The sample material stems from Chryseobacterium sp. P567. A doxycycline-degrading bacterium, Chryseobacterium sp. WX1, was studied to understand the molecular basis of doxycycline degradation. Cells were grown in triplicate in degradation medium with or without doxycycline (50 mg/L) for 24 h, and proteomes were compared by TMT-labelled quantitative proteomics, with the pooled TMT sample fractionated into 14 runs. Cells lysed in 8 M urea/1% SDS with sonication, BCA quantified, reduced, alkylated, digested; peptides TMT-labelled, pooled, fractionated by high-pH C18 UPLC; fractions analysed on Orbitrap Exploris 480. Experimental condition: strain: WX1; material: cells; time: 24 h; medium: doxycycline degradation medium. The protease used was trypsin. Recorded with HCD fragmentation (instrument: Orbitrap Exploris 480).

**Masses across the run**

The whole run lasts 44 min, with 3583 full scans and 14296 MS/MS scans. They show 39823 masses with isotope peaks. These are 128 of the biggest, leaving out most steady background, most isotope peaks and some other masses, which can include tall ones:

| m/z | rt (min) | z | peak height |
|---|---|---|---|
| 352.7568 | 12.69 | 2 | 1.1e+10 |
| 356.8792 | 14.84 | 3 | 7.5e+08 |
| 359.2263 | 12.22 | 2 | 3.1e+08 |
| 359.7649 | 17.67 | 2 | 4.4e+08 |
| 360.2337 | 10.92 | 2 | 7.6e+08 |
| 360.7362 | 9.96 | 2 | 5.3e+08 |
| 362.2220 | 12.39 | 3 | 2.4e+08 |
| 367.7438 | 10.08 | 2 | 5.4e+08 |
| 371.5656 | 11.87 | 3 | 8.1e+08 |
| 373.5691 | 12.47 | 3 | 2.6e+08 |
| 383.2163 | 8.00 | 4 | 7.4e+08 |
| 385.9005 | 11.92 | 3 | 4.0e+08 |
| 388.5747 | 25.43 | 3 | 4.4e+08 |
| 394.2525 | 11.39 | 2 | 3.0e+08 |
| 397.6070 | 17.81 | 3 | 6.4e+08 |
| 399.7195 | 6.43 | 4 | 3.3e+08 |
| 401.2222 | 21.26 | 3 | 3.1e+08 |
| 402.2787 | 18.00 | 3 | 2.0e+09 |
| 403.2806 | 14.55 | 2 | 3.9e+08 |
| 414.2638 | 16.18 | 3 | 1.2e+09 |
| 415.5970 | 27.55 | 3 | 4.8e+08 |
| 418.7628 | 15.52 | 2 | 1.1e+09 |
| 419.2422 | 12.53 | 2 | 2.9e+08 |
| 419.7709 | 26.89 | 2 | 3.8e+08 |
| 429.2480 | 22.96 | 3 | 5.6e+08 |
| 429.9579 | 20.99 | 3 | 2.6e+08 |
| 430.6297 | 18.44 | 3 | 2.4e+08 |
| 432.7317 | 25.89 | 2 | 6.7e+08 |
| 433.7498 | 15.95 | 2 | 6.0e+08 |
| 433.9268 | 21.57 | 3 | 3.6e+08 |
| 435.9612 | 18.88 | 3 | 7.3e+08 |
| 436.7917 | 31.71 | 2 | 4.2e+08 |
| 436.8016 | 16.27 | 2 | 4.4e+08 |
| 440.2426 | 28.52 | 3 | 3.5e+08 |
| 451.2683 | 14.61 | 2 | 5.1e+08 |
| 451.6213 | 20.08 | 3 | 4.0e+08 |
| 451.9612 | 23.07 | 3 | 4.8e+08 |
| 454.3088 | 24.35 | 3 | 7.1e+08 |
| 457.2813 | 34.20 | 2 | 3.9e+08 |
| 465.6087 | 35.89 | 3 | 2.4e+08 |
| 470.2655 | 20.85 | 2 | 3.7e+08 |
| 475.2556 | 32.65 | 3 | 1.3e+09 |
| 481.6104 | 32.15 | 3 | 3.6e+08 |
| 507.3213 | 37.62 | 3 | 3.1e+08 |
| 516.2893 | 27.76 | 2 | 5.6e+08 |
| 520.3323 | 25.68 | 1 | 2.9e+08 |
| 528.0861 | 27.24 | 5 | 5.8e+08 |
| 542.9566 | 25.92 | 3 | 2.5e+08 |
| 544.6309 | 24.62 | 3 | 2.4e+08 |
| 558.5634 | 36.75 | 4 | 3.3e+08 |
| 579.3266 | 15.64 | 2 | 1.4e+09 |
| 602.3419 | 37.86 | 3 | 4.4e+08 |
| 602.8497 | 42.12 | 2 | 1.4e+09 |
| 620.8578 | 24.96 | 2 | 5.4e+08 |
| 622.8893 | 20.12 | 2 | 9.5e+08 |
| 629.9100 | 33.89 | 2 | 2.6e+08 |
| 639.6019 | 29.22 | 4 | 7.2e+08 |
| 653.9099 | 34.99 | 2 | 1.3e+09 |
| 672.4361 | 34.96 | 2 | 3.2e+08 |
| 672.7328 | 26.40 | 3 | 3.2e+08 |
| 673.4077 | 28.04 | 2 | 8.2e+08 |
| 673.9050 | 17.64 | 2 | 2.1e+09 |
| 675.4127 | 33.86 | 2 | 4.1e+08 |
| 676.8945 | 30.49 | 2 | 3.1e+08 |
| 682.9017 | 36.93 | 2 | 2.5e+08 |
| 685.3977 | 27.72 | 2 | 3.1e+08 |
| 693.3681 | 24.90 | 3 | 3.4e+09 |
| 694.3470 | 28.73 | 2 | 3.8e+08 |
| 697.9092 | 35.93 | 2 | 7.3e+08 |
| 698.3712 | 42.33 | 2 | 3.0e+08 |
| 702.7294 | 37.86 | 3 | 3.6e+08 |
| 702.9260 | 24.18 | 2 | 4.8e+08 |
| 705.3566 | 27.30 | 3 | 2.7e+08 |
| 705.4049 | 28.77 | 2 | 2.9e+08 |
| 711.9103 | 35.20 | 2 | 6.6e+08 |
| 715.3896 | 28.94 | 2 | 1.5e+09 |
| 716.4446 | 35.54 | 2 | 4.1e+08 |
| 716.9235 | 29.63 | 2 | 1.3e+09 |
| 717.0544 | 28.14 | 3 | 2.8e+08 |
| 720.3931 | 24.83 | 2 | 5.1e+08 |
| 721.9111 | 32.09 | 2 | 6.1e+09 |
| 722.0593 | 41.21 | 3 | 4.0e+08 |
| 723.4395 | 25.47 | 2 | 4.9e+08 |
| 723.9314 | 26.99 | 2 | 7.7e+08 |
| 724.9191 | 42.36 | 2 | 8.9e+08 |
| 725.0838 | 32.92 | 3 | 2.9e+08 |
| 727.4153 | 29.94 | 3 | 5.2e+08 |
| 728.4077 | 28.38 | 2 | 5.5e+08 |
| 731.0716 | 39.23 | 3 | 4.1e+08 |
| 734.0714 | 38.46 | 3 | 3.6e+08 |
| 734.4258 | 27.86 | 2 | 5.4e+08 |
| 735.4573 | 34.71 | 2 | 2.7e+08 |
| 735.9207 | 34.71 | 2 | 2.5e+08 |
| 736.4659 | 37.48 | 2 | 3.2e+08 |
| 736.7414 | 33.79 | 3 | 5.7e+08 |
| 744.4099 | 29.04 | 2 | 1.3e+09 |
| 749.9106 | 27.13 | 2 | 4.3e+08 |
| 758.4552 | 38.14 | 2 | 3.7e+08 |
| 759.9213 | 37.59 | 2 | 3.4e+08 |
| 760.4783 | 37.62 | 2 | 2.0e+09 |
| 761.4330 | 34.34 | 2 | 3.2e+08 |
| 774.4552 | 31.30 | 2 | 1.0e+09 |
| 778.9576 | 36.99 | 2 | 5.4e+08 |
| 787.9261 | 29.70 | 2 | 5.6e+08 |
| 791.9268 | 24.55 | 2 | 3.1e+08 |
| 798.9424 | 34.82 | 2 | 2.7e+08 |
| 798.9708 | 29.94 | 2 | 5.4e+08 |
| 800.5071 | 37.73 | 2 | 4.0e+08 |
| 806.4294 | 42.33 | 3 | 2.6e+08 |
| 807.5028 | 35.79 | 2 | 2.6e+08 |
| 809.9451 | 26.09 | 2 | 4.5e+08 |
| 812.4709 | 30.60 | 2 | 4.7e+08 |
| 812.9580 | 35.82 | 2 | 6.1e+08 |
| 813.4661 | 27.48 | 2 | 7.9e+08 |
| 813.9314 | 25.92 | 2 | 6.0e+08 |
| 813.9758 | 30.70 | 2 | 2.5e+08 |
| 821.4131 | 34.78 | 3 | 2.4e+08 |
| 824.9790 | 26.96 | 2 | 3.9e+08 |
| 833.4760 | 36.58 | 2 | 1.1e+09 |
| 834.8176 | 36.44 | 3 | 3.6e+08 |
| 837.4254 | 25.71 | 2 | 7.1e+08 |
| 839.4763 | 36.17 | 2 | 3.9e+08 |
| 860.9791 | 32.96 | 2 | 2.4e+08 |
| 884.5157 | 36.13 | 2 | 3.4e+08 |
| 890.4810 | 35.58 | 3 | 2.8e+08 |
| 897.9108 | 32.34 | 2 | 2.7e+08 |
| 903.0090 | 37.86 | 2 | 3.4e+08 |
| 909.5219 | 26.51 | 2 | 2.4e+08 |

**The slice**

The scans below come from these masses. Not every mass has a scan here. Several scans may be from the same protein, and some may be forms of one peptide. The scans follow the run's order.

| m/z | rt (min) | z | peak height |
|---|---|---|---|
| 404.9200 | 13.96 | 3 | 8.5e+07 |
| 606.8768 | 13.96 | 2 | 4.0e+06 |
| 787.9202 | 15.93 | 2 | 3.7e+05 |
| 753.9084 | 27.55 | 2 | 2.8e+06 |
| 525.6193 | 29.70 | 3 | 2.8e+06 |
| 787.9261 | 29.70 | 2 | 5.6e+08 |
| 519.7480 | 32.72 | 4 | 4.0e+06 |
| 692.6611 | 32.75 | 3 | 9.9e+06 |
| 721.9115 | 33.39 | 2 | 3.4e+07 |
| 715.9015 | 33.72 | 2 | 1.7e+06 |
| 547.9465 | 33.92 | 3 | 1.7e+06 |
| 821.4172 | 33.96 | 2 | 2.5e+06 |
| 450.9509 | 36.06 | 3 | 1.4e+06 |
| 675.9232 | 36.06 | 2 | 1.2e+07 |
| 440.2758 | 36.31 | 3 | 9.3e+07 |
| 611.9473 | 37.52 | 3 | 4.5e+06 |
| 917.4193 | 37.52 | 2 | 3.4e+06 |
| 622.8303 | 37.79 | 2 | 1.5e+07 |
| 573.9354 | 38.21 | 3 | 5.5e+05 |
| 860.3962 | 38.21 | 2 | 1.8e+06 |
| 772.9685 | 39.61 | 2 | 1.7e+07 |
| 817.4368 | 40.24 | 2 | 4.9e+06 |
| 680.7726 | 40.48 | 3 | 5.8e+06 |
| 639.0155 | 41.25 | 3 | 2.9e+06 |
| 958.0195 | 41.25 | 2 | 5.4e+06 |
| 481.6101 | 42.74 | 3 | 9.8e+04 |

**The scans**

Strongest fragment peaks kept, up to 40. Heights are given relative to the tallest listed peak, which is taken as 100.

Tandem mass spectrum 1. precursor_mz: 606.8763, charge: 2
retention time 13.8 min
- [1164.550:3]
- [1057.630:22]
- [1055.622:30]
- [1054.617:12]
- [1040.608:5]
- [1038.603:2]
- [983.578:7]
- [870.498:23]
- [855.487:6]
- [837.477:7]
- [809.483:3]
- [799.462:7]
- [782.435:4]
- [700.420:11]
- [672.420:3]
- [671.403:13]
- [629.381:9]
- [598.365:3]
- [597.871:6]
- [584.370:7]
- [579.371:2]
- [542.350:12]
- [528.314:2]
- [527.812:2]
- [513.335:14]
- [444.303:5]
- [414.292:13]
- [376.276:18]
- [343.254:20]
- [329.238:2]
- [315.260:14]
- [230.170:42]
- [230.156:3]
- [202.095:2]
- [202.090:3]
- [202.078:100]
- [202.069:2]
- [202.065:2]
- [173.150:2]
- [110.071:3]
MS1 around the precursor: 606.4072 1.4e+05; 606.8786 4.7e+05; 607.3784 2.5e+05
Candidate: (tmt)-IAQSAHK(tmt) - 0.99
Protein: Adenylosuccinate lyase (EU348_03110, A0A411DIM8, Chryseobacterium indologenes)
Peak annotations:
- [1164.550:3] <?>
- [1057.630:22] <?>
- [1055.622:30] <?>
- [1054.617:12] <?>
- [1040.608:5] <?>
- [1038.603:2] <?>
- [983.578:7] <?>
- [870.498:23] <y6>
- [855.487:6] <?>
- [837.477:7] <b6>
- [809.483:3] <a6>
- [799.462:7] <y5>
- [782.435:4] <y5-17>
- [700.420:11] <b5>
- [672.420:3] <a5>
- [671.403:13] <y4>
- [629.381:9] <b4>
- [598.365:3] <precursor-17^2>
- [597.871:6] <precursor-18^2>
- [584.370:7] <y3>
- [579.371:2] <?>
- [542.350:12] <b3>
- [528.314:2] <?>
- [527.812:2] <?>
- [513.335:14] <y2>
- [444.303:5] <?>
- [414.292:13] <b2>
- [376.276:18] <y1>
- [343.254:20] <b1>
- [329.238:2] <?>
- [315.260:14] <a1>
- [230.170:42] <cleaved tag>
- [230.156:3] <?>
- [202.095:2] <?>
- [202.090:3] <?>
- [202.078:100] <?>
- [202.069:2] <?>
- [202.065:2] <?>
- [173.150:2] <?>
- [110.071:3] <Imm-H>

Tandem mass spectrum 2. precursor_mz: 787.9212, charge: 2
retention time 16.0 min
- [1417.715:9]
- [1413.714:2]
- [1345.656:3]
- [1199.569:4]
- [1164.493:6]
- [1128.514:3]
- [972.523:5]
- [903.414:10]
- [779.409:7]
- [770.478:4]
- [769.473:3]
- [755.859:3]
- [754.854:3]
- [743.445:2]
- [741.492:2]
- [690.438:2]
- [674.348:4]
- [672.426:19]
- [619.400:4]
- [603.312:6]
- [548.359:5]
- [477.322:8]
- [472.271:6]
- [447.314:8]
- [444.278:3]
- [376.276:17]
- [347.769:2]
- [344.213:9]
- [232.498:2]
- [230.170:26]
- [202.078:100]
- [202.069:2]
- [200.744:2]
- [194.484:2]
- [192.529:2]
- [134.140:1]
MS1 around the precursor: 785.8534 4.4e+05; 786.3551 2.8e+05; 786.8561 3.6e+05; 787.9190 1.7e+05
Candidate: (tmt)-NQMADNPQAK(tmt) - 0.99
Protein: Aminopeptidase N (EU348_04220, A0A411DJC4, Chryseobacterium indologenes)
Peak annotations:
- [1417.715:9] <?>
- [1413.714:2] <?>
- [1345.656:3] <?>
- [1199.569:4] <b9>
- [1164.493:6] <?>
- [1128.514:3] <?>
- [972.523:5] <y7>
- [903.414:10] <b6>
- [779.409:7] <precursor-17^2>
- [770.478:4] <?>
- [769.473:3] <?>
- [755.859:3] <?>
- [754.854:3] <?>
- [743.445:2] <?>
- [741.492:2] <?>
- [690.438:2] <?>
- [674.348:4] <b4>
- [672.426:19] <y4>
- [619.400:4] <?>
- [603.312:6] <b3>
- [548.359:5] <?>
- [477.322:8] <?>
- [472.271:6] <b2>
- [447.314:8] <y2>
- [444.278:3] <a2>
- [376.276:17] <y1>
- [347.769:2] <?>
- [344.213:9] <b1>
- [232.498:2] <?>
- [230.170:26] <cleaved tag>
- [202.078:100] <?>
- [202.069:2] <?>
- [200.744:2] <?>
- [194.484:2] <?>
- [192.529:2] <?>
- [134.140:1] <?>

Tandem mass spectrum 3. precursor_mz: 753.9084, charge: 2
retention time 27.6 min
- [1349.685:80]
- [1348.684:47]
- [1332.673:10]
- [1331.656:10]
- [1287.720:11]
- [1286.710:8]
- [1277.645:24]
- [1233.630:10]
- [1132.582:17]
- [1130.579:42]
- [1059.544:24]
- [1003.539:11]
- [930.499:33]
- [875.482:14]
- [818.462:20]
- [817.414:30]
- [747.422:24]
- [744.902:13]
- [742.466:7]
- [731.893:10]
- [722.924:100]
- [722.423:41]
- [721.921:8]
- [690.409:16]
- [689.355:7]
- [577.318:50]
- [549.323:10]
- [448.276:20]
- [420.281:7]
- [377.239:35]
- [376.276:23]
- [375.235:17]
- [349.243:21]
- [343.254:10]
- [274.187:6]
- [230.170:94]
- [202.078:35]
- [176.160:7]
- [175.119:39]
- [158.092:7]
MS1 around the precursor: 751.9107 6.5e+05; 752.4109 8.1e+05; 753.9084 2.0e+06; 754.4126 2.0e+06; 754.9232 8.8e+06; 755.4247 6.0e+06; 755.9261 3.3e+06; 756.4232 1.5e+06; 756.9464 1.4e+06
Candidate: (tmt)-FAEIGAGQETVR - 0.99
Protein: TonB-dependent receptor (EU348_16360, A0A411DQR5, Chryseobacterium indologenes)
Peak annotations:
- [1349.685:80] <?>
- [1348.684:47] <?>
- [1332.673:10] <?>
- [1331.656:10] <?>
- [1287.720:11] <?>
- [1286.710:8] <?>
- [1277.645:24] <?>
- [1233.630:10] <b10>
- [1132.582:17] <b9>
- [1130.579:42] <y11>
- [1059.544:24] <y10>
- [1003.539:11] <b8>
- [930.499:33] <y9>
- [875.482:14] <b7>
- [818.462:20] <b6>
- [817.414:30] <y8>
- [747.422:24] <b5>
- [744.902:13] <precursor-18^2>
- [742.466:7] <?>
- [731.893:10] <?>
- [722.924:100] <?>
- [722.423:41] <?>
- [721.921:8] <?>
- [690.409:16] <?>
- [689.355:7] <y6>
- [577.318:50] <b3>
- [549.323:10] <a3>
- [448.276:20] <b2>
- [420.281:7] <a2>
- [377.239:35] <b1>
- [376.276:23] <?>
- [375.235:17] <y3>
- [349.243:21] <a1>
- [343.254:10] <?>
- [274.187:6] <y2>
- [230.170:94] <cleaved tag>
- [202.078:35] <?>
- [176.160:7] <?>
- [175.119:39] <y1>
- [158.092:7] <y1-17>

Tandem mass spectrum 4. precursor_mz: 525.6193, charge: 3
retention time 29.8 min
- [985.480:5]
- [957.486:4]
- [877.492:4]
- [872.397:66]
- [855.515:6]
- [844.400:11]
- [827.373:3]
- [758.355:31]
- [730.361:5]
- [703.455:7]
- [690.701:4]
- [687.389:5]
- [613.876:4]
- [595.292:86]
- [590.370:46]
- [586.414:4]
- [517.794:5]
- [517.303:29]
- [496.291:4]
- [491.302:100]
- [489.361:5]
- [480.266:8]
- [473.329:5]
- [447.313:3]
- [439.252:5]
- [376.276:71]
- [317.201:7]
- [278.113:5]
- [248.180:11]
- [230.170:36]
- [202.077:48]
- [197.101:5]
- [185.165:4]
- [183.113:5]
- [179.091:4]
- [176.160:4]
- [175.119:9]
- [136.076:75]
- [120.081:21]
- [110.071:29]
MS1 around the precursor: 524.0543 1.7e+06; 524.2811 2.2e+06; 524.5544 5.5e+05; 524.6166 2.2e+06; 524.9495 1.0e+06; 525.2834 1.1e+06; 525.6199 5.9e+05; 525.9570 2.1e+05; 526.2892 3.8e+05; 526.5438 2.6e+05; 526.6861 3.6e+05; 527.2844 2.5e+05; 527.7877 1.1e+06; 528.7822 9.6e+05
Candidate: (tmt)-SYDYNLVDK(tmt) - 0.99
Protein: Small ribosomal subunit protein uS10 (rpsJ, A0A0N0ZUR8, Chryseobacterium indologenes)
Peak annotations:
- [985.480:5] <b6>
- [957.486:4] <a6>
- [877.492:4] <?>
- [872.397:66] <b5>
- [855.515:6] <?>
- [844.400:11] <a5>
- [827.373:3] <?>
- [758.355:31] <b4>
- [730.361:5] <a4>
- [703.455:7] <y4>
- [690.701:4] <?>
- [687.389:5] <?>
- [613.876:4] <?>
- [595.292:86] <b3>
- [590.370:46] <y3>
- [586.414:4] <?>
- [517.794:5] <?>
- [517.303:29] <?>
- [496.291:4] <?>
- [491.302:100] <y2>
- [489.361:5] <?>
- [480.266:8] <b2>
- [473.329:5] <?>
- [447.313:3] <?>
- [439.252:5] <?>
- [376.276:71] <y1>
- [317.201:7] <b1>
- [278.113:5] <int YN>
- [248.180:11] <?>
- [230.170:36] <cleaved tag>
- [202.077:48] <?>
- [197.101:5] <?>
- [185.165:4] <?>
- [183.113:5] <?>
- [179.091:4] <?>
- [176.160:4] <?>
- [175.119:9] <?>
- [136.076:75] <Imm-Y>
- [120.081:21] <?>
- [110.071:29] <?>

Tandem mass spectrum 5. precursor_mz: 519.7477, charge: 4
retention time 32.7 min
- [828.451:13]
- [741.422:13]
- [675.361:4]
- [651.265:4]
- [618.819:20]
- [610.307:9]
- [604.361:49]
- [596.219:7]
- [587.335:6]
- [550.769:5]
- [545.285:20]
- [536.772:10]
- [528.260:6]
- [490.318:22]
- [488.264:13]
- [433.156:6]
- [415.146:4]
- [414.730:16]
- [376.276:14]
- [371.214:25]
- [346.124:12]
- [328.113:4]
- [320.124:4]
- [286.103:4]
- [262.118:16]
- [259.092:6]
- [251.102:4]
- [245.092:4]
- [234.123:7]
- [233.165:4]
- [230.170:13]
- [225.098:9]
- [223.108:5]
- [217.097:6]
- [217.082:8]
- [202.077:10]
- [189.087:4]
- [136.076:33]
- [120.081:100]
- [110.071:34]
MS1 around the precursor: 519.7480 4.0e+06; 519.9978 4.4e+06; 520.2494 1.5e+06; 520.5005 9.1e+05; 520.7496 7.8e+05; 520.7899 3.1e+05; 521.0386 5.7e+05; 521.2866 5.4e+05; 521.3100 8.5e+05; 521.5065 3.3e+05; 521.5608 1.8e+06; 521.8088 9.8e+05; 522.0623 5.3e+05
Candidate: YSSEEMLFNFSHNNK(tmt) - 0.99
Protein: Adenylosuccinate lyase (EU348_03110, A0A411DIM8, Chryseobacterium indologenes)
Peak annotations:
- [828.451:13] <y5>
- [741.422:13] <y4>
- [675.361:4] <y9^2>
- [651.265:4] <?>
- [618.819:20] <y8^2>
- [610.307:9] <y8-17^2>
- [604.361:49] <y3>
- [596.219:7] <b5>
- [587.335:6] <y3-17>
- [550.769:5] <?>
- [545.285:20] <y7^2>
- [536.772:10] <y7-17^2>
- [528.260:6] <?>
- [490.318:22] <y2>
- [488.264:13] <y6^2>
- [433.156:6] <int SSEE>
- [415.146:4] <?>
- [414.730:16] <y5^2>
- [376.276:14] <y1>
- [371.214:25] <y4^2>
- [346.124:12] <int SEE>
- [328.113:4] <int SEE-18>
- [320.124:4] <b3-18>
- [286.103:4] <?>
- [262.118:16] <int FN>
- [259.092:6] <int EE>
- [251.102:4] <b2>
- [245.092:4] <?>
- [234.123:7] <int FN-28>
- [233.165:4] <?>
- [230.170:13] <cleaved tag>
- [225.098:9] <int SH>
- [223.108:5] <a2>
- [217.097:6] <?>
- [217.082:8] <int SE>
- [202.077:10] <?>
- [189.087:4] <int SE-28>
- [136.076:33] <Imm-Y>
- [120.081:100] <Imm-F>
- [110.071:34] <Imm-H>

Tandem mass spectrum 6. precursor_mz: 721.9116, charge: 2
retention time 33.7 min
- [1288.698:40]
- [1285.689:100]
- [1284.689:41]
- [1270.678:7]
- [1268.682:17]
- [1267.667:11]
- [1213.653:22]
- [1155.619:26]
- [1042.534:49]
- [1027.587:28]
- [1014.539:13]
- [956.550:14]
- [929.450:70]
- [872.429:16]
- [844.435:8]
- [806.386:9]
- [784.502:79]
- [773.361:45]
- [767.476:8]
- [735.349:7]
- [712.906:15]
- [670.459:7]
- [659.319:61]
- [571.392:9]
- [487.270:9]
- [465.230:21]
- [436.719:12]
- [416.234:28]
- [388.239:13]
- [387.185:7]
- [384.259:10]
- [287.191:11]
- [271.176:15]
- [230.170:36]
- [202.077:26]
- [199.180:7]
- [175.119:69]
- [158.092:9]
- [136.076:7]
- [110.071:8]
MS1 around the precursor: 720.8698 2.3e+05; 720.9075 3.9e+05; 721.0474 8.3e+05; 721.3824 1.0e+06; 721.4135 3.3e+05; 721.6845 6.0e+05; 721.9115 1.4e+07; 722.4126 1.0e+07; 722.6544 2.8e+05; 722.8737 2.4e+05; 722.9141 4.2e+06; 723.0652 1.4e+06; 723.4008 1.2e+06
Candidate: (tmt)-GEAGDNVGLLLR - 0.99
Protein: Elongation factor Tu (tuf, A0A411DI46, Chryseobacterium indologenes)
Peak annotations:
- [1288.698:40] <?>
- [1285.689:100] <?>
- [1284.689:41] <?>
- [1270.678:7] <?>
- [1268.682:17] <?>
- [1267.667:11] <?>
- [1213.653:22] <?>
- [1155.619:26] <b10>
- [1042.534:49] <b9>
- [1027.587:28] <y10>
- [1014.539:13] <a9>
- [956.550:14] <y9>
- [929.450:70] <b8>
- [872.429:16] <b7>
- [844.435:8] <a7>
- [806.386:9] <?>
- [784.502:79] <y7>
- [773.361:45] <b6>
- [767.476:8] <y7-17>
- [735.349:7] <?>
- [712.906:15] <precursor-18^2>
- [670.459:7] <y6>
- [659.319:61] <b5>
- [571.392:9] <y5>
- [487.270:9] <b3>
- [465.230:21] <?>
- [436.719:12] <?>
- [416.234:28] <b2>
- [388.239:13] <a2>
- [387.185:7] <?>
- [384.259:10] <y3-17>
- [287.191:11] <b1>
- [271.176:15] <y2-17>
- [230.170:36] <cleaved tag>
- [202.077:26] <?>
- [199.180:7] <?>
- [175.119:69] <y1>
- [158.092:9] <y1-17>
- [136.076:7] <?>
- [110.071:8] <?>

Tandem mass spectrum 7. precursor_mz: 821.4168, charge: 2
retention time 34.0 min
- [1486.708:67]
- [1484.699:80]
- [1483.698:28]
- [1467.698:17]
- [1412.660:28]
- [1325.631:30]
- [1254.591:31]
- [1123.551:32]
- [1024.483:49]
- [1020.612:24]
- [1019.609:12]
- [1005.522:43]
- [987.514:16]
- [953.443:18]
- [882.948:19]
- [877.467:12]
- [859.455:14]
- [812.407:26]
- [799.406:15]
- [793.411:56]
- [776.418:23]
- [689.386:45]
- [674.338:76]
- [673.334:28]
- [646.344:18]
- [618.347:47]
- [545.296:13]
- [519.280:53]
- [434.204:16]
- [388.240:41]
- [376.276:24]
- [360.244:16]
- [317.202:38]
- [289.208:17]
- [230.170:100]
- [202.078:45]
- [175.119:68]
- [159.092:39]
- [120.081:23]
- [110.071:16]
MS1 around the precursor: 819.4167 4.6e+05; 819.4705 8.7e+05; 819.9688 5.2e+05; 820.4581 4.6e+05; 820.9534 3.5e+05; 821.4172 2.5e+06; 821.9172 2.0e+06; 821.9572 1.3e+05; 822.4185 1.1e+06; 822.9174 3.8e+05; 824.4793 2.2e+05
Candidate: (tmt)-SAMVASTQWFER - 0.99
Protein: Adenylosuccinate lyase (EU348_03110, A0A411DIM8, Chryseobacterium indologenes)
Peak annotations:
- [1486.708:67] <?>
- [1484.699:80] <?>
- [1483.698:28] <?>
- [1467.698:17] <?>
- [1412.660:28] <?>
- [1325.631:30] <y11>
- [1254.591:31] <y10>
- [1123.551:32] <y9>
- [1024.483:49] <y8>
- [1020.612:24] <?>
- [1019.609:12] <?>
- [1005.522:43] <b8>
- [987.514:16] <b8-18>
- [953.443:18] <y7>
- [882.948:19] <?>
- [877.467:12] <b7>
- [859.455:14] <b7-18>
- [812.407:26] <precursor-18^2>
- [799.406:15] <?>
- [793.411:56] <?>
- [776.418:23] <b6>
- [689.386:45] <b5>
- [674.338:76] <?>
- [673.334:28] <?>
- [646.344:18] <?>
- [618.347:47] <b4>
- [545.296:13] <?>
- [519.280:53] <b3>
- [434.204:16] <y3-17>
- [388.240:41] <b2>
- [376.276:24] <?>
- [360.244:16] <a2>
- [317.202:38] <b1>
- [289.208:17] <a1>
- [230.170:100] <cleaved tag>
- [202.078:45] <?>
- [175.119:68] <y1>
- [159.092:39] <Imm-W>
- [120.081:23] <Imm-F>
- [110.071:16] <?>

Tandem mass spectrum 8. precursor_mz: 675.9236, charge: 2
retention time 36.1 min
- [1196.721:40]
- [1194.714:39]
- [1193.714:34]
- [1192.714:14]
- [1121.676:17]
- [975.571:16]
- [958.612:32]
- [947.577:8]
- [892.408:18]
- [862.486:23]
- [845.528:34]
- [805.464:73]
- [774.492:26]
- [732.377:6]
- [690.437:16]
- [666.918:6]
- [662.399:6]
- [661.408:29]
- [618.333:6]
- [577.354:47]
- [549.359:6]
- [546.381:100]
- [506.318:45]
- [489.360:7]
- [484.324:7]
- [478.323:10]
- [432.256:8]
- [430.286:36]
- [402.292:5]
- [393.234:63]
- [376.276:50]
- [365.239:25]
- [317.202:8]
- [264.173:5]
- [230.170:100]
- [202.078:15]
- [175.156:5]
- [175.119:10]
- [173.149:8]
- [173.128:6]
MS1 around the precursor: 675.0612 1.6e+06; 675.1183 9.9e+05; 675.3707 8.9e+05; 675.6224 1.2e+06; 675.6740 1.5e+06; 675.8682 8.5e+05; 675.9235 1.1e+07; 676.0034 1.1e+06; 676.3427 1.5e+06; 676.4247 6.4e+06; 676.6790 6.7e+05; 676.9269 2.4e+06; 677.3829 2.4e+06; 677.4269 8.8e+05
Candidate: (tmt)-YLALN(deam)GIK(tmt) - 0.99
Protein: Aminopeptidase N (EU348_04220, A0A411DJC4, Chryseobacterium indologenes)
Peak annotations:
- [1196.721:40] <?>
- [1194.714:39] <?>
- [1193.714:34] <?>
- [1192.714:14] <?>
- [1121.676:17] <?>
- [975.571:16] <b7>
- [958.612:32] <y7>
- [947.577:8] <a7>
- [892.408:18] <?>
- [862.486:23] <b6>
- [845.528:34] <y6>
- [805.464:73] <b5>
- [774.492:26] <y5>
- [732.377:6] <?>
- [690.437:16] <b4>
- [666.918:6] <precursor-18^2>
- [662.399:6] <?>
- [661.408:29] <y4>
- [618.333:6] <?>
- [577.354:47] <b3>
- [549.359:6] <a3>
- [546.381:100] <y3>
- [506.318:45] <b2>
- [489.360:7] <y2>
- [484.324:7] <?>
- [478.323:10] <a2>
- [432.256:8] <?>
- [430.286:36] <?>
- [402.292:5] <?>
- [393.234:63] <b1>
- [376.276:50] <y1>
- [365.239:25] <a1>
- [317.202:8] <?>
- [264.173:5] <?>
- [230.170:100] <cleaved tag>
- [202.078:15] <?>
- [175.156:5] <?>
- [175.119:10] <?>
- [173.149:8] <?>
- [173.128:6] <?>

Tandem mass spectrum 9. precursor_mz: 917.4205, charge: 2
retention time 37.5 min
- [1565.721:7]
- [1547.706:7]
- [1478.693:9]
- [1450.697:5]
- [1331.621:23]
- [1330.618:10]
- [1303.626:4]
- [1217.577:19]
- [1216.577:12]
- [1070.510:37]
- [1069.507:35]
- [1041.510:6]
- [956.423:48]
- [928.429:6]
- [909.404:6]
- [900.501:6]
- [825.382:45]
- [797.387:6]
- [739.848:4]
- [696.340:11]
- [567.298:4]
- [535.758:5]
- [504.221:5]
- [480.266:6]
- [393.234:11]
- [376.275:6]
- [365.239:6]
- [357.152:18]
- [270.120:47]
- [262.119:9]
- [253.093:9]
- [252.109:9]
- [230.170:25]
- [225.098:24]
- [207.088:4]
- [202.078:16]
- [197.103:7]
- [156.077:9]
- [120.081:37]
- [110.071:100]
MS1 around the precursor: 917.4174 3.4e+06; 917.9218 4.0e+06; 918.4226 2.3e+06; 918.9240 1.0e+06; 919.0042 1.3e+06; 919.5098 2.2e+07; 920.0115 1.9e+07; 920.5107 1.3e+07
Candidate: (tmt)-YSSEEMLFNFSHN - 0.99
Protein: Adenylosuccinate lyase (EU348_03110, A0A411DIM8, Chryseobacterium indologenes)
Peak annotations:
- [1565.721:7] <?>
- [1547.706:7] <b11-17>
- [1478.693:9] <?>
- [1450.697:5] <?>
- [1331.621:23] <?>
- [1330.618:10] <b9>
- [1303.626:4] <?>
- [1217.577:19] <?>
- [1216.577:12] <b8>
- [1070.510:37] <b7 isotope>
- [1069.507:35] <b7>
- [1041.510:6] <a7>
- [956.423:48] <b6>
- [928.429:6] <a6>
- [909.404:6] <?>
- [900.501:6] <?>
- [825.382:45] <b5>
- [797.387:6] <a5>
- [739.848:4] <?>
- [696.340:11] <b4>
- [567.298:4] <b3>
- [535.758:5] <?>
- [504.221:5] <y4>
- [480.266:6] <b2>
- [393.234:11] <b1>
- [376.275:6] <?>
- [365.239:6] <a1>
- [357.152:18] <y3>
- [270.120:47] <y2>
- [262.119:9] <int FN>
- [253.093:9] <y2-17>
- [252.109:9] <y2-18>
- [230.170:25] <cleaved tag>
- [225.098:24] <int SH>
- [207.088:4] <int SH-18>
- [202.078:16] <?>
- [197.103:7] <int SH-28>
- [156.077:9] <?>
- [120.081:37] <Imm-F>
- [110.071:100] <Imm-H>

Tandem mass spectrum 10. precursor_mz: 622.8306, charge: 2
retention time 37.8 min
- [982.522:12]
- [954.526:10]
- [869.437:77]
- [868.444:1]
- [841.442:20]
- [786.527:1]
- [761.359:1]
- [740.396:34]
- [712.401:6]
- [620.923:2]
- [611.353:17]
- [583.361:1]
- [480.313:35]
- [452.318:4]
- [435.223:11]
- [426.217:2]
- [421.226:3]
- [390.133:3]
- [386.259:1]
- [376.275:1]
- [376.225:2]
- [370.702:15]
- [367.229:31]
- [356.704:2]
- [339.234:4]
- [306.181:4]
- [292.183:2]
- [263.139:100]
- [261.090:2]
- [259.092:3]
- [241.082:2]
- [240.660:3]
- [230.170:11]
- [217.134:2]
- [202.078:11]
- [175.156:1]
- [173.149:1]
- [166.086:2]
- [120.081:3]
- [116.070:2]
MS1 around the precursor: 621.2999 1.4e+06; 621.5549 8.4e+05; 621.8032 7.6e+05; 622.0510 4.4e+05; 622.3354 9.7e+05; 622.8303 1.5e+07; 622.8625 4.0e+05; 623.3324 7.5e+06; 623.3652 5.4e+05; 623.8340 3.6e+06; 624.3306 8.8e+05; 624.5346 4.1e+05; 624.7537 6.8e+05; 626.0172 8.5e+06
Candidate: (tmt)-HIMEELPF - 0.99
Protein: Adenylosuccinate lyase (EU348_03110, A0A411DIM8, Chryseobacterium indologenes)
Peak annotations:
- [982.522:12] <b6>
- [954.526:10] <a6>
- [869.437:77] <b5>
- [868.444:1] <?>
- [841.442:20] <a5>
- [786.527:1] <?>
- [761.359:1] <?>
- [740.396:34] <b4>
- [712.401:6] <a4>
- [620.923:2] <?>
- [611.353:17] <b3>
- [583.361:1] <a3>
- [480.313:35] <b2>
- [452.318:4] <a2>
- [435.223:11] <b5^2>
- [426.217:2] <b5-18^2>
- [421.226:3] <?>
- [390.133:3] <int MEE>
- [386.259:1] <?>
- [376.275:1] <?>
- [376.225:2] <y3>
- [370.702:15] <b4^2>
- [367.229:31] <b1>
- [356.704:2] <?>
- [339.234:4] <a1>
- [306.181:4] <?>
- [292.183:2] <?>
- [263.139:100] <y2>
- [261.090:2] <int ME>
- [259.092:3] <int EE>
- [241.082:2] <int EE-18>
- [240.660:3] <?>
- [230.170:11] <cleaved tag>
- [217.134:2] <?>
- [202.078:11] <?>
- [175.156:1] <?>
- [173.149:1] <?>
- [166.086:2] <y1>
- [120.081:3] <Imm-F>
- [116.070:2] <?>

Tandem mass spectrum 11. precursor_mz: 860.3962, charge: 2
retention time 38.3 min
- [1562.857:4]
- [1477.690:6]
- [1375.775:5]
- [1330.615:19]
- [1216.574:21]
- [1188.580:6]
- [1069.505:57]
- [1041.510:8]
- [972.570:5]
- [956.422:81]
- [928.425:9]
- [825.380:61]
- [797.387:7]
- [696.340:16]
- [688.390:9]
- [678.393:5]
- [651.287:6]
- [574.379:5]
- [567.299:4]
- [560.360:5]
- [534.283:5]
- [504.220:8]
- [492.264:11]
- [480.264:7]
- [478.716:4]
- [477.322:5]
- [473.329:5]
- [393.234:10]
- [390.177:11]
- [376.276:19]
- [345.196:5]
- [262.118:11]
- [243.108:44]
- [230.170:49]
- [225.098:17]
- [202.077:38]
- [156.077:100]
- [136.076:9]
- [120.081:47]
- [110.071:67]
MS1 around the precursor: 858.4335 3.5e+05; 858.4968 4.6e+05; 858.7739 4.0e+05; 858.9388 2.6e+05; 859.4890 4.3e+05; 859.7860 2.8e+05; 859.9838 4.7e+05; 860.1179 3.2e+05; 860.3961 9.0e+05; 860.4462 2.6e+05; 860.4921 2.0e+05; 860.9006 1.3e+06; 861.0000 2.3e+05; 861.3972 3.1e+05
Relative to scan 9, this peptide measures about 114.05 Da lighter. Recurring here: that scan's b2, b3, b4, b5, b6, b7, b8 and b9. Shifted by that mass: scan 9's y2 to 156.077 (y1 here), y3 to 243.108 (y2 here), y4 to 390.177 (y3 here).
Candidate: (tmt)-YSSEEMLFNFSH - 0.99
Protein: Adenylosuccinate lyase (EU348_03110, A0A411DIM8, Chryseobacterium indologenes)
Peak annotations:
- [1562.857:4] <?>
- [1477.690:6] <b10>
- [1375.775:5] <?>
- [1330.615:19] <b9>
- [1216.574:21] <b8>
- [1188.580:6] <a8>
- [1069.505:57] <b7>
- [1041.510:8] <a7>
- [972.570:5] <?>
- [956.422:81] <b6>
- [928.425:9] <a6>
- [825.380:61] <b5>
- [797.387:7] <a5>
- [696.340:16] <b4>
- [688.390:9] <?>
- [678.393:5] <?>
- [651.287:6] <y5>
- [574.379:5] <?>
- [567.299:4] <b3>
- [560.360:5] <?>
- [534.283:5] <?>
- [504.220:8] <y4>
- [492.264:11] <?>
- [480.264:7] <b2>
- [478.716:4] <?>
- [477.322:5] <?>
- [473.329:5] <?>
- [393.234:10] <b1>
- [390.177:11] <y3>
- [376.276:19] <?>
- [345.196:5] <?>
- [262.118:11] <int FN>
- [243.108:44] <y2>
- [230.170:49] <cleaved tag>
- [225.098:17] <y2-18>
- [202.077:38] <?>
- [156.077:100] <y1>
- [136.076:9] <Imm-Y>
- [120.081:47] <Imm-F>
- [110.071:67] <Imm-H>

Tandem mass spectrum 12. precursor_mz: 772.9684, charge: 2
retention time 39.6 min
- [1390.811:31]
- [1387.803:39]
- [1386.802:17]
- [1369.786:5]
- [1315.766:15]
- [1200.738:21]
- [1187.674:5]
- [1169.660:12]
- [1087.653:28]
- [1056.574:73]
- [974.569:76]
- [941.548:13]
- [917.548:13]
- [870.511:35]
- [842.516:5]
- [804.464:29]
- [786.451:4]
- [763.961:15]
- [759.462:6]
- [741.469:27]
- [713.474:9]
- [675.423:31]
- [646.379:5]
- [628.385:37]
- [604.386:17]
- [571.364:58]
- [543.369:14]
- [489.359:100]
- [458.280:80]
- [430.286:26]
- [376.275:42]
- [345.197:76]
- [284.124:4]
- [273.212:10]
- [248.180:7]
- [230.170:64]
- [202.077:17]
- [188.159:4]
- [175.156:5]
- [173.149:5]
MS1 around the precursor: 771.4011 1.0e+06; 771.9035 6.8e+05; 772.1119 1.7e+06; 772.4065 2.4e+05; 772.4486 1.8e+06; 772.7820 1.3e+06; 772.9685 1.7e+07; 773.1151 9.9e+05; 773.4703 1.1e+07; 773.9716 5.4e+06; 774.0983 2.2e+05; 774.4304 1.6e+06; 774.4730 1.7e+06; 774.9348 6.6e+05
Candidate: (tmt)-DLIGLEADLK(tmt) - 0.99
Protein: Adenylosuccinate lyase (EU348_03110, A0A411DIM8, Chryseobacterium indologenes)
Peak annotations:
- [1390.811:31] <?>
- [1387.803:39] <?>
- [1386.802:17] <?>
- [1369.786:5] <?>
- [1315.766:15] <?>
- [1200.738:21] <y9>
- [1187.674:5] <?>
- [1169.660:12] <b9>
- [1087.653:28] <y8>
- [1056.574:73] <b8>
- [974.569:76] <y7>
- [941.548:13] <b7>
- [917.548:13] <y6>
- [870.511:35] <b6>
- [842.516:5] <a6>
- [804.464:29] <y5>
- [786.451:4] <y5-18>
- [763.961:15] <precursor-18^2>
- [759.462:6] <?>
- [741.469:27] <b5>
- [713.474:9] <a5>
- [675.423:31] <y4>
- [646.379:5] <?>
- [628.385:37] <b4>
- [604.386:17] <y3>
- [571.364:58] <b3>
- [543.369:14] <a3>
- [489.359:100] <y2>
- [458.280:80] <b2>
- [430.286:26] <a2>
- [376.275:42] <y1>
- [345.197:76] <b1>
- [284.124:4] <?>
- [273.212:10] <?>
- [248.180:7] <?>
- [230.170:64] <cleaved tag>
- [202.077:17] <?>
- [188.159:4] <?>
- [175.156:5] <?>
- [173.149:5] <?>

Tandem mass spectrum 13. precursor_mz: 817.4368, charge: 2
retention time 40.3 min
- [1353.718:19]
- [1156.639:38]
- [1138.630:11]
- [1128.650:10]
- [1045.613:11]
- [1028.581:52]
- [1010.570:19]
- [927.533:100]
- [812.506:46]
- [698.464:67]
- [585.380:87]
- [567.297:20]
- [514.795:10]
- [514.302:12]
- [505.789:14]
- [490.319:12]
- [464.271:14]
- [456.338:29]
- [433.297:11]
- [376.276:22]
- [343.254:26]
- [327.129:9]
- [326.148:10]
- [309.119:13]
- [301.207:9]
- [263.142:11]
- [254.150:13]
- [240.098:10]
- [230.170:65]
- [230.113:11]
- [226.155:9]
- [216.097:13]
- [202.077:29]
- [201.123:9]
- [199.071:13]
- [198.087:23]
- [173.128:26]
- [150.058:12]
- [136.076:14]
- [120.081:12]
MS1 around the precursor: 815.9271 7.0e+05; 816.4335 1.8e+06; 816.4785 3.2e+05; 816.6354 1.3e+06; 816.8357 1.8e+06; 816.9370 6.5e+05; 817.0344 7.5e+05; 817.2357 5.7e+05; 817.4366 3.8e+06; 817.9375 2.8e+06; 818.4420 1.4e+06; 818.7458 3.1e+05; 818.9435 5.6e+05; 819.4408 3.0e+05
Candidate: (tmt)-ILELNDTQQSIM - 0.99
Protein: DUF853 family protein (EG352_14145, A0AAD0YUZ5, Chryseobacterium indologenes)
Peak annotations:
- [1353.718:19] <b10-18>
- [1156.639:38] <b8>
- [1138.630:11] <b8-18>
- [1128.650:10] <a8>
- [1045.613:11] <?>
- [1028.581:52] <b7>
- [1010.570:19] <b7-18>
- [927.533:100] <b6>
- [812.506:46] <b5>
- [698.464:67] <b4>
- [585.380:87] <b3>
- [567.297:20] <?>
- [514.795:10] <?>
- [514.302:12] <?>
- [505.789:14] <?>
- [490.319:12] <?>
- [464.271:14] <?>
- [456.338:29] <b2>
- [433.297:11] <?>
- [376.276:22] <?>
- [343.254:26] <b1>
- [327.129:9] <?>
- [326.148:10] <?>
- [309.119:13] <?>
- [301.207:9] <?>
- [263.142:11] <y2>
- [254.150:13] <?>
- [240.098:10] <?>
- [230.170:65] <cleaved tag>
- [230.113:11] <int TQ>
- [226.155:9] <?>
- [216.097:13] <int QS>
- [202.077:29] <?>
- [201.123:9] <int SI>
- [199.071:13] <?>
- [198.087:23] <int QS-18>
- [173.128:26] <int SI-28>
- [150.058:12] <y1>
- [136.076:14] <?>
- [120.081:12] <?>

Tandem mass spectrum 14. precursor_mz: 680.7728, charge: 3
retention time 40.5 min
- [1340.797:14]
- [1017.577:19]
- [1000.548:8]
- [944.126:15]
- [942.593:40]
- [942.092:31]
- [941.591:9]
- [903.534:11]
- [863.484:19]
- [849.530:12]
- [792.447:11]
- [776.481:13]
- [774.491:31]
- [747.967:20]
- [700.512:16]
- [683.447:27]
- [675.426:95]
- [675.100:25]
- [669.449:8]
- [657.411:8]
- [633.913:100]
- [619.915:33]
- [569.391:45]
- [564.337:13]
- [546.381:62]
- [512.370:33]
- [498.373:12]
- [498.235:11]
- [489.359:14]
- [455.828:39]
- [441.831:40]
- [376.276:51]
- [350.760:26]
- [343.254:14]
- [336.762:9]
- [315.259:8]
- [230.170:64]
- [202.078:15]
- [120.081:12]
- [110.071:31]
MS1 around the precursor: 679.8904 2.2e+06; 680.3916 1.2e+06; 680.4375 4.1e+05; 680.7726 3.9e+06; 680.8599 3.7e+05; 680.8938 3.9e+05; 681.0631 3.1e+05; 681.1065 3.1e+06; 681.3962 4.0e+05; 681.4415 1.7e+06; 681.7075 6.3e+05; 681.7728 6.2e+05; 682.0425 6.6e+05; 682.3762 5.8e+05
Candidate: none found

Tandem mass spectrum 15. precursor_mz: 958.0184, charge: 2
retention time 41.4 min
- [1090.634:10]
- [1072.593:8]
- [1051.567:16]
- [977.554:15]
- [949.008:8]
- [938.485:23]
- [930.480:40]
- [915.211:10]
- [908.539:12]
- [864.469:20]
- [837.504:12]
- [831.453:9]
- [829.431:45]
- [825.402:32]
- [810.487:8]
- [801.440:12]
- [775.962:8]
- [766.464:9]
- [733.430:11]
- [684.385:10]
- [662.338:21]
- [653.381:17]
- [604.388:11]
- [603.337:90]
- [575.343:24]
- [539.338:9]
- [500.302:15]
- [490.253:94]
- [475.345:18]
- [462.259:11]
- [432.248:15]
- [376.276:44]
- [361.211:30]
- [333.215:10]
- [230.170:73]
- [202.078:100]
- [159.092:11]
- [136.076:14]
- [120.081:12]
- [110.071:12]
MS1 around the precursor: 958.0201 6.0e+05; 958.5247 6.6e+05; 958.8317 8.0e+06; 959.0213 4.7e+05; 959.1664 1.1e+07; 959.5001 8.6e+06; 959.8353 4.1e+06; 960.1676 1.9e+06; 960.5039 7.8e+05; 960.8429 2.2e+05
Candidate: (tmt)-MATEYIIMEEVK(tmt) - 0.99
Protein: Adenylosuccinate lyase (EU348_03110, A0A411DIM8, Chryseobacterium indologenes)
Peak annotations:
- [1090.634:10] <y7>
- [1072.593:8] <?>
- [1051.567:16] <b7>
- [977.554:15] <y6>
- [949.008:8] <precursor-18^2>
- [938.485:23] <b6>
- [930.480:40] <?>
- [915.211:10] <?>
- [908.539:12] <?>
- [864.469:20] <y5>
- [837.504:12] <?>
- [831.453:9] <?>
- [829.431:45] <?>
- [825.402:32] <b5>
- [810.487:8] <?>
- [801.440:12] <?>
- [775.962:8] <?>
- [766.464:9] <?>
- [733.430:11] <y4>
- [684.385:10] <?>
- [662.338:21] <b4>
- [653.381:17] <?>
- [604.388:11] <y3>
- [603.337:90] <?>
- [575.343:24] <?>
- [539.338:9] <?>
- [500.302:15] <?>
- [490.253:94] <?>
- [475.345:18] <y2>
- [462.259:11] <?>
- [432.248:15] <b2>
- [376.276:44] <y1>
- [361.211:30] <b1>
- [333.215:10] <a1>
- [230.170:73] <cleaved tag>
- [202.078:100] <?>
- [159.092:11] <?>
- [136.076:14] <Imm-Y>
- [120.081:12] <?>
- [110.071:12] <?>

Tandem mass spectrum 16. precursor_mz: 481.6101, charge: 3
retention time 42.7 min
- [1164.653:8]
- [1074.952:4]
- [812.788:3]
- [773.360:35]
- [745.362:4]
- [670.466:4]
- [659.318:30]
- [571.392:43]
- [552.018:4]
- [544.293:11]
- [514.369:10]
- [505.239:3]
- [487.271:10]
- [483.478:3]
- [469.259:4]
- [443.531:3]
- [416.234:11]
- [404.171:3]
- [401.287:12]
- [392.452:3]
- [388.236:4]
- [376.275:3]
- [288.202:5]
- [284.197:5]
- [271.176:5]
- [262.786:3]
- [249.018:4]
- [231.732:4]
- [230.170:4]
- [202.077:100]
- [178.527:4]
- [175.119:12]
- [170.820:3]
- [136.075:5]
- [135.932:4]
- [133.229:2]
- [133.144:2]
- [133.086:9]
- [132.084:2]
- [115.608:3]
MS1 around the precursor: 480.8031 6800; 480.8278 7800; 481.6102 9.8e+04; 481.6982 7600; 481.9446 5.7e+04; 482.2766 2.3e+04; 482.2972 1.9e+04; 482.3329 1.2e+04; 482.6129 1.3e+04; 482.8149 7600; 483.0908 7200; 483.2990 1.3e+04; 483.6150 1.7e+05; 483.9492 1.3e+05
Same neutral mass as scan 6, in a different charge state, but 9 min later. Shared peaks include that scan's b2, b3, b5, b6, y1, y5 and y6.
Candidate: (tmt)-GEAGDNVGLLLR - 0.99
Protein: Elongation factor Tu (tuf, A0A411DI46, Chryseobacterium indologenes)
Peak annotations:
- [1164.653:8] <?>
- [1074.952:4] <?>
- [812.788:3] <?>
- [773.360:35] <b6>
- [745.362:4] <a6>
- [670.466:4] <y6>
- [659.318:30] <b5>
- [571.392:43] <y5>
- [552.018:4] <?>
- [544.293:11] <b4>
- [514.369:10] <y4>
- [505.239:3] <?>
- [487.271:10] <b3>
- [483.478:3] <?>
- [469.259:4] <b3-18>
- [443.531:3] <?>
- [416.234:11] <b2>
- [404.171:3] <?>
- [401.287:12] <y3>
- [392.452:3] <?>
- [388.236:4] <a2>
- [376.275:3] <?>
- [288.202:5] <y2>
- [284.197:5] <int GLL>
- [271.176:5] <y2-17>
- [262.786:3] <?>
- [249.018:4] <?>
- [231.732:4] <?>
- [230.170:4] <cleaved tag>
- [202.077:100] <?>
- [178.527:4] <?>
- [175.119:12] <y1>
- [170.820:3] <?>
- [136.075:5] <?>
- [135.932:4] <?>
- [133.229:2] <?>
- [133.144:2] <?>
- [133.086:9] <?>
- [132.084:2] <?>
- [115.608:3] <?>

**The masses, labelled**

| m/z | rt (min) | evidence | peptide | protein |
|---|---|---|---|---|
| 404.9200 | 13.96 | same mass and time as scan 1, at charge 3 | (tmt)-IAQSAHK(tmt) | Adenylosuccinate lyase (A0A411DIM8) |
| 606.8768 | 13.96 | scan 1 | (tmt)-IAQSAHK(tmt) | Adenylosuccinate lyase (A0A411DIM8) |
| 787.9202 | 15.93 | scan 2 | (tmt)-NQMADNPQAK(tmt) | Aminopeptidase N (A0A411DJC4) |
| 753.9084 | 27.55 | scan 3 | (tmt)-FAEIGAGQETVR | TonB-dependent receptor (A0A411DQR5) |
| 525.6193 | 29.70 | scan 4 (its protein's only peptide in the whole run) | (tmt)-SYDYNLVDK(tmt) | rpsJ (rests on one peptide) |
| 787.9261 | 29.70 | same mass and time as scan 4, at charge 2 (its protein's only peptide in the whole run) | (tmt)-SYDYNLVDK(tmt) | rpsJ (rests on one peptide) |
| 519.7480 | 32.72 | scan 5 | YSSEEMLFNFSHNNK(tmt) | Adenylosuccinate lyase (A0A411DIM8) |
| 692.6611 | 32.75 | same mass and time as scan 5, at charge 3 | YSSEEMLFNFSHNNK(tmt) | Adenylosuccinate lyase (A0A411DIM8) |
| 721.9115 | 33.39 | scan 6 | (tmt)-GEAGDNVGLLLR | tuf |
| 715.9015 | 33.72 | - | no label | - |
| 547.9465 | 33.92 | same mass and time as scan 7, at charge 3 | (tmt)-SAMVASTQWFER | Adenylosuccinate lyase (A0A411DIM8) |
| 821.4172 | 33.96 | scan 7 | (tmt)-SAMVASTQWFER | Adenylosuccinate lyase (A0A411DIM8) |
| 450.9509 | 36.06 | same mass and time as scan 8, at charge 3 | (tmt)-YLALN(deam)GIK(tmt) | Aminopeptidase N (A0A411DJC4) |
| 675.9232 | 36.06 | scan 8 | (tmt)-YLALN(deam)GIK(tmt) | Aminopeptidase N (A0A411DJC4) |
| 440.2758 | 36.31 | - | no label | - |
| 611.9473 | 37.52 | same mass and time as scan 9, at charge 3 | (tmt)-YSSEEMLFNFSHN | Adenylosuccinate lyase (A0A411DIM8) |
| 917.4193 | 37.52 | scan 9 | (tmt)-YSSEEMLFNFSHN | Adenylosuccinate lyase (A0A411DIM8) |
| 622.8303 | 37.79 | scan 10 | (tmt)-HIMEELPF | Adenylosuccinate lyase (A0A411DIM8) |
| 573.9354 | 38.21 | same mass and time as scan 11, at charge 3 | (tmt)-YSSEEMLFNFSH | Adenylosuccinate lyase (A0A411DIM8) |
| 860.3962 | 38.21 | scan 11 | (tmt)-YSSEEMLFNFSH | Adenylosuccinate lyase (A0A411DIM8) |
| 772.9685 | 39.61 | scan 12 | (tmt)-DLIGLEADLK(tmt) | Adenylosuccinate lyase (A0A411DIM8) |
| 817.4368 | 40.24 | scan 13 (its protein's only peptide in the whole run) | (tmt)-ILELNDTQQSIM | DUF853 family protein (A0AAD0YUZ5) (rests on one peptide) |
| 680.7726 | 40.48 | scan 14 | no label | - |
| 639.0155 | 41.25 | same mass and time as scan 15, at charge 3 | (tmt)-MATEYIIMEEVK(tmt) | Adenylosuccinate lyase (A0A411DIM8) |
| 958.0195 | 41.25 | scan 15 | (tmt)-MATEYIIMEEVK(tmt) | Adenylosuccinate lyase (A0A411DIM8) |
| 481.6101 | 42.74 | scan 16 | (tmt)-GEAGDNVGLLLR | tuf |

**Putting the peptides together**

- Scans 1, 5, 7, 9, 10, 11, 12 and 15: 8 peptides of Adenylosuccinate lyase (EU348_03110, A0A411DIM8, Chryseobacterium indologenes). These scans cover residues 12-26, 249-255, 309-320, 363-382 and 465-474 of its 475 residues.
- Scans 2 and 8: 2 peptides of Aminopeptidase N (EU348_04220, A0A411DJC4, Chryseobacterium indologenes). These scans cover residues 586-593 and 784-793 of its 836 residues.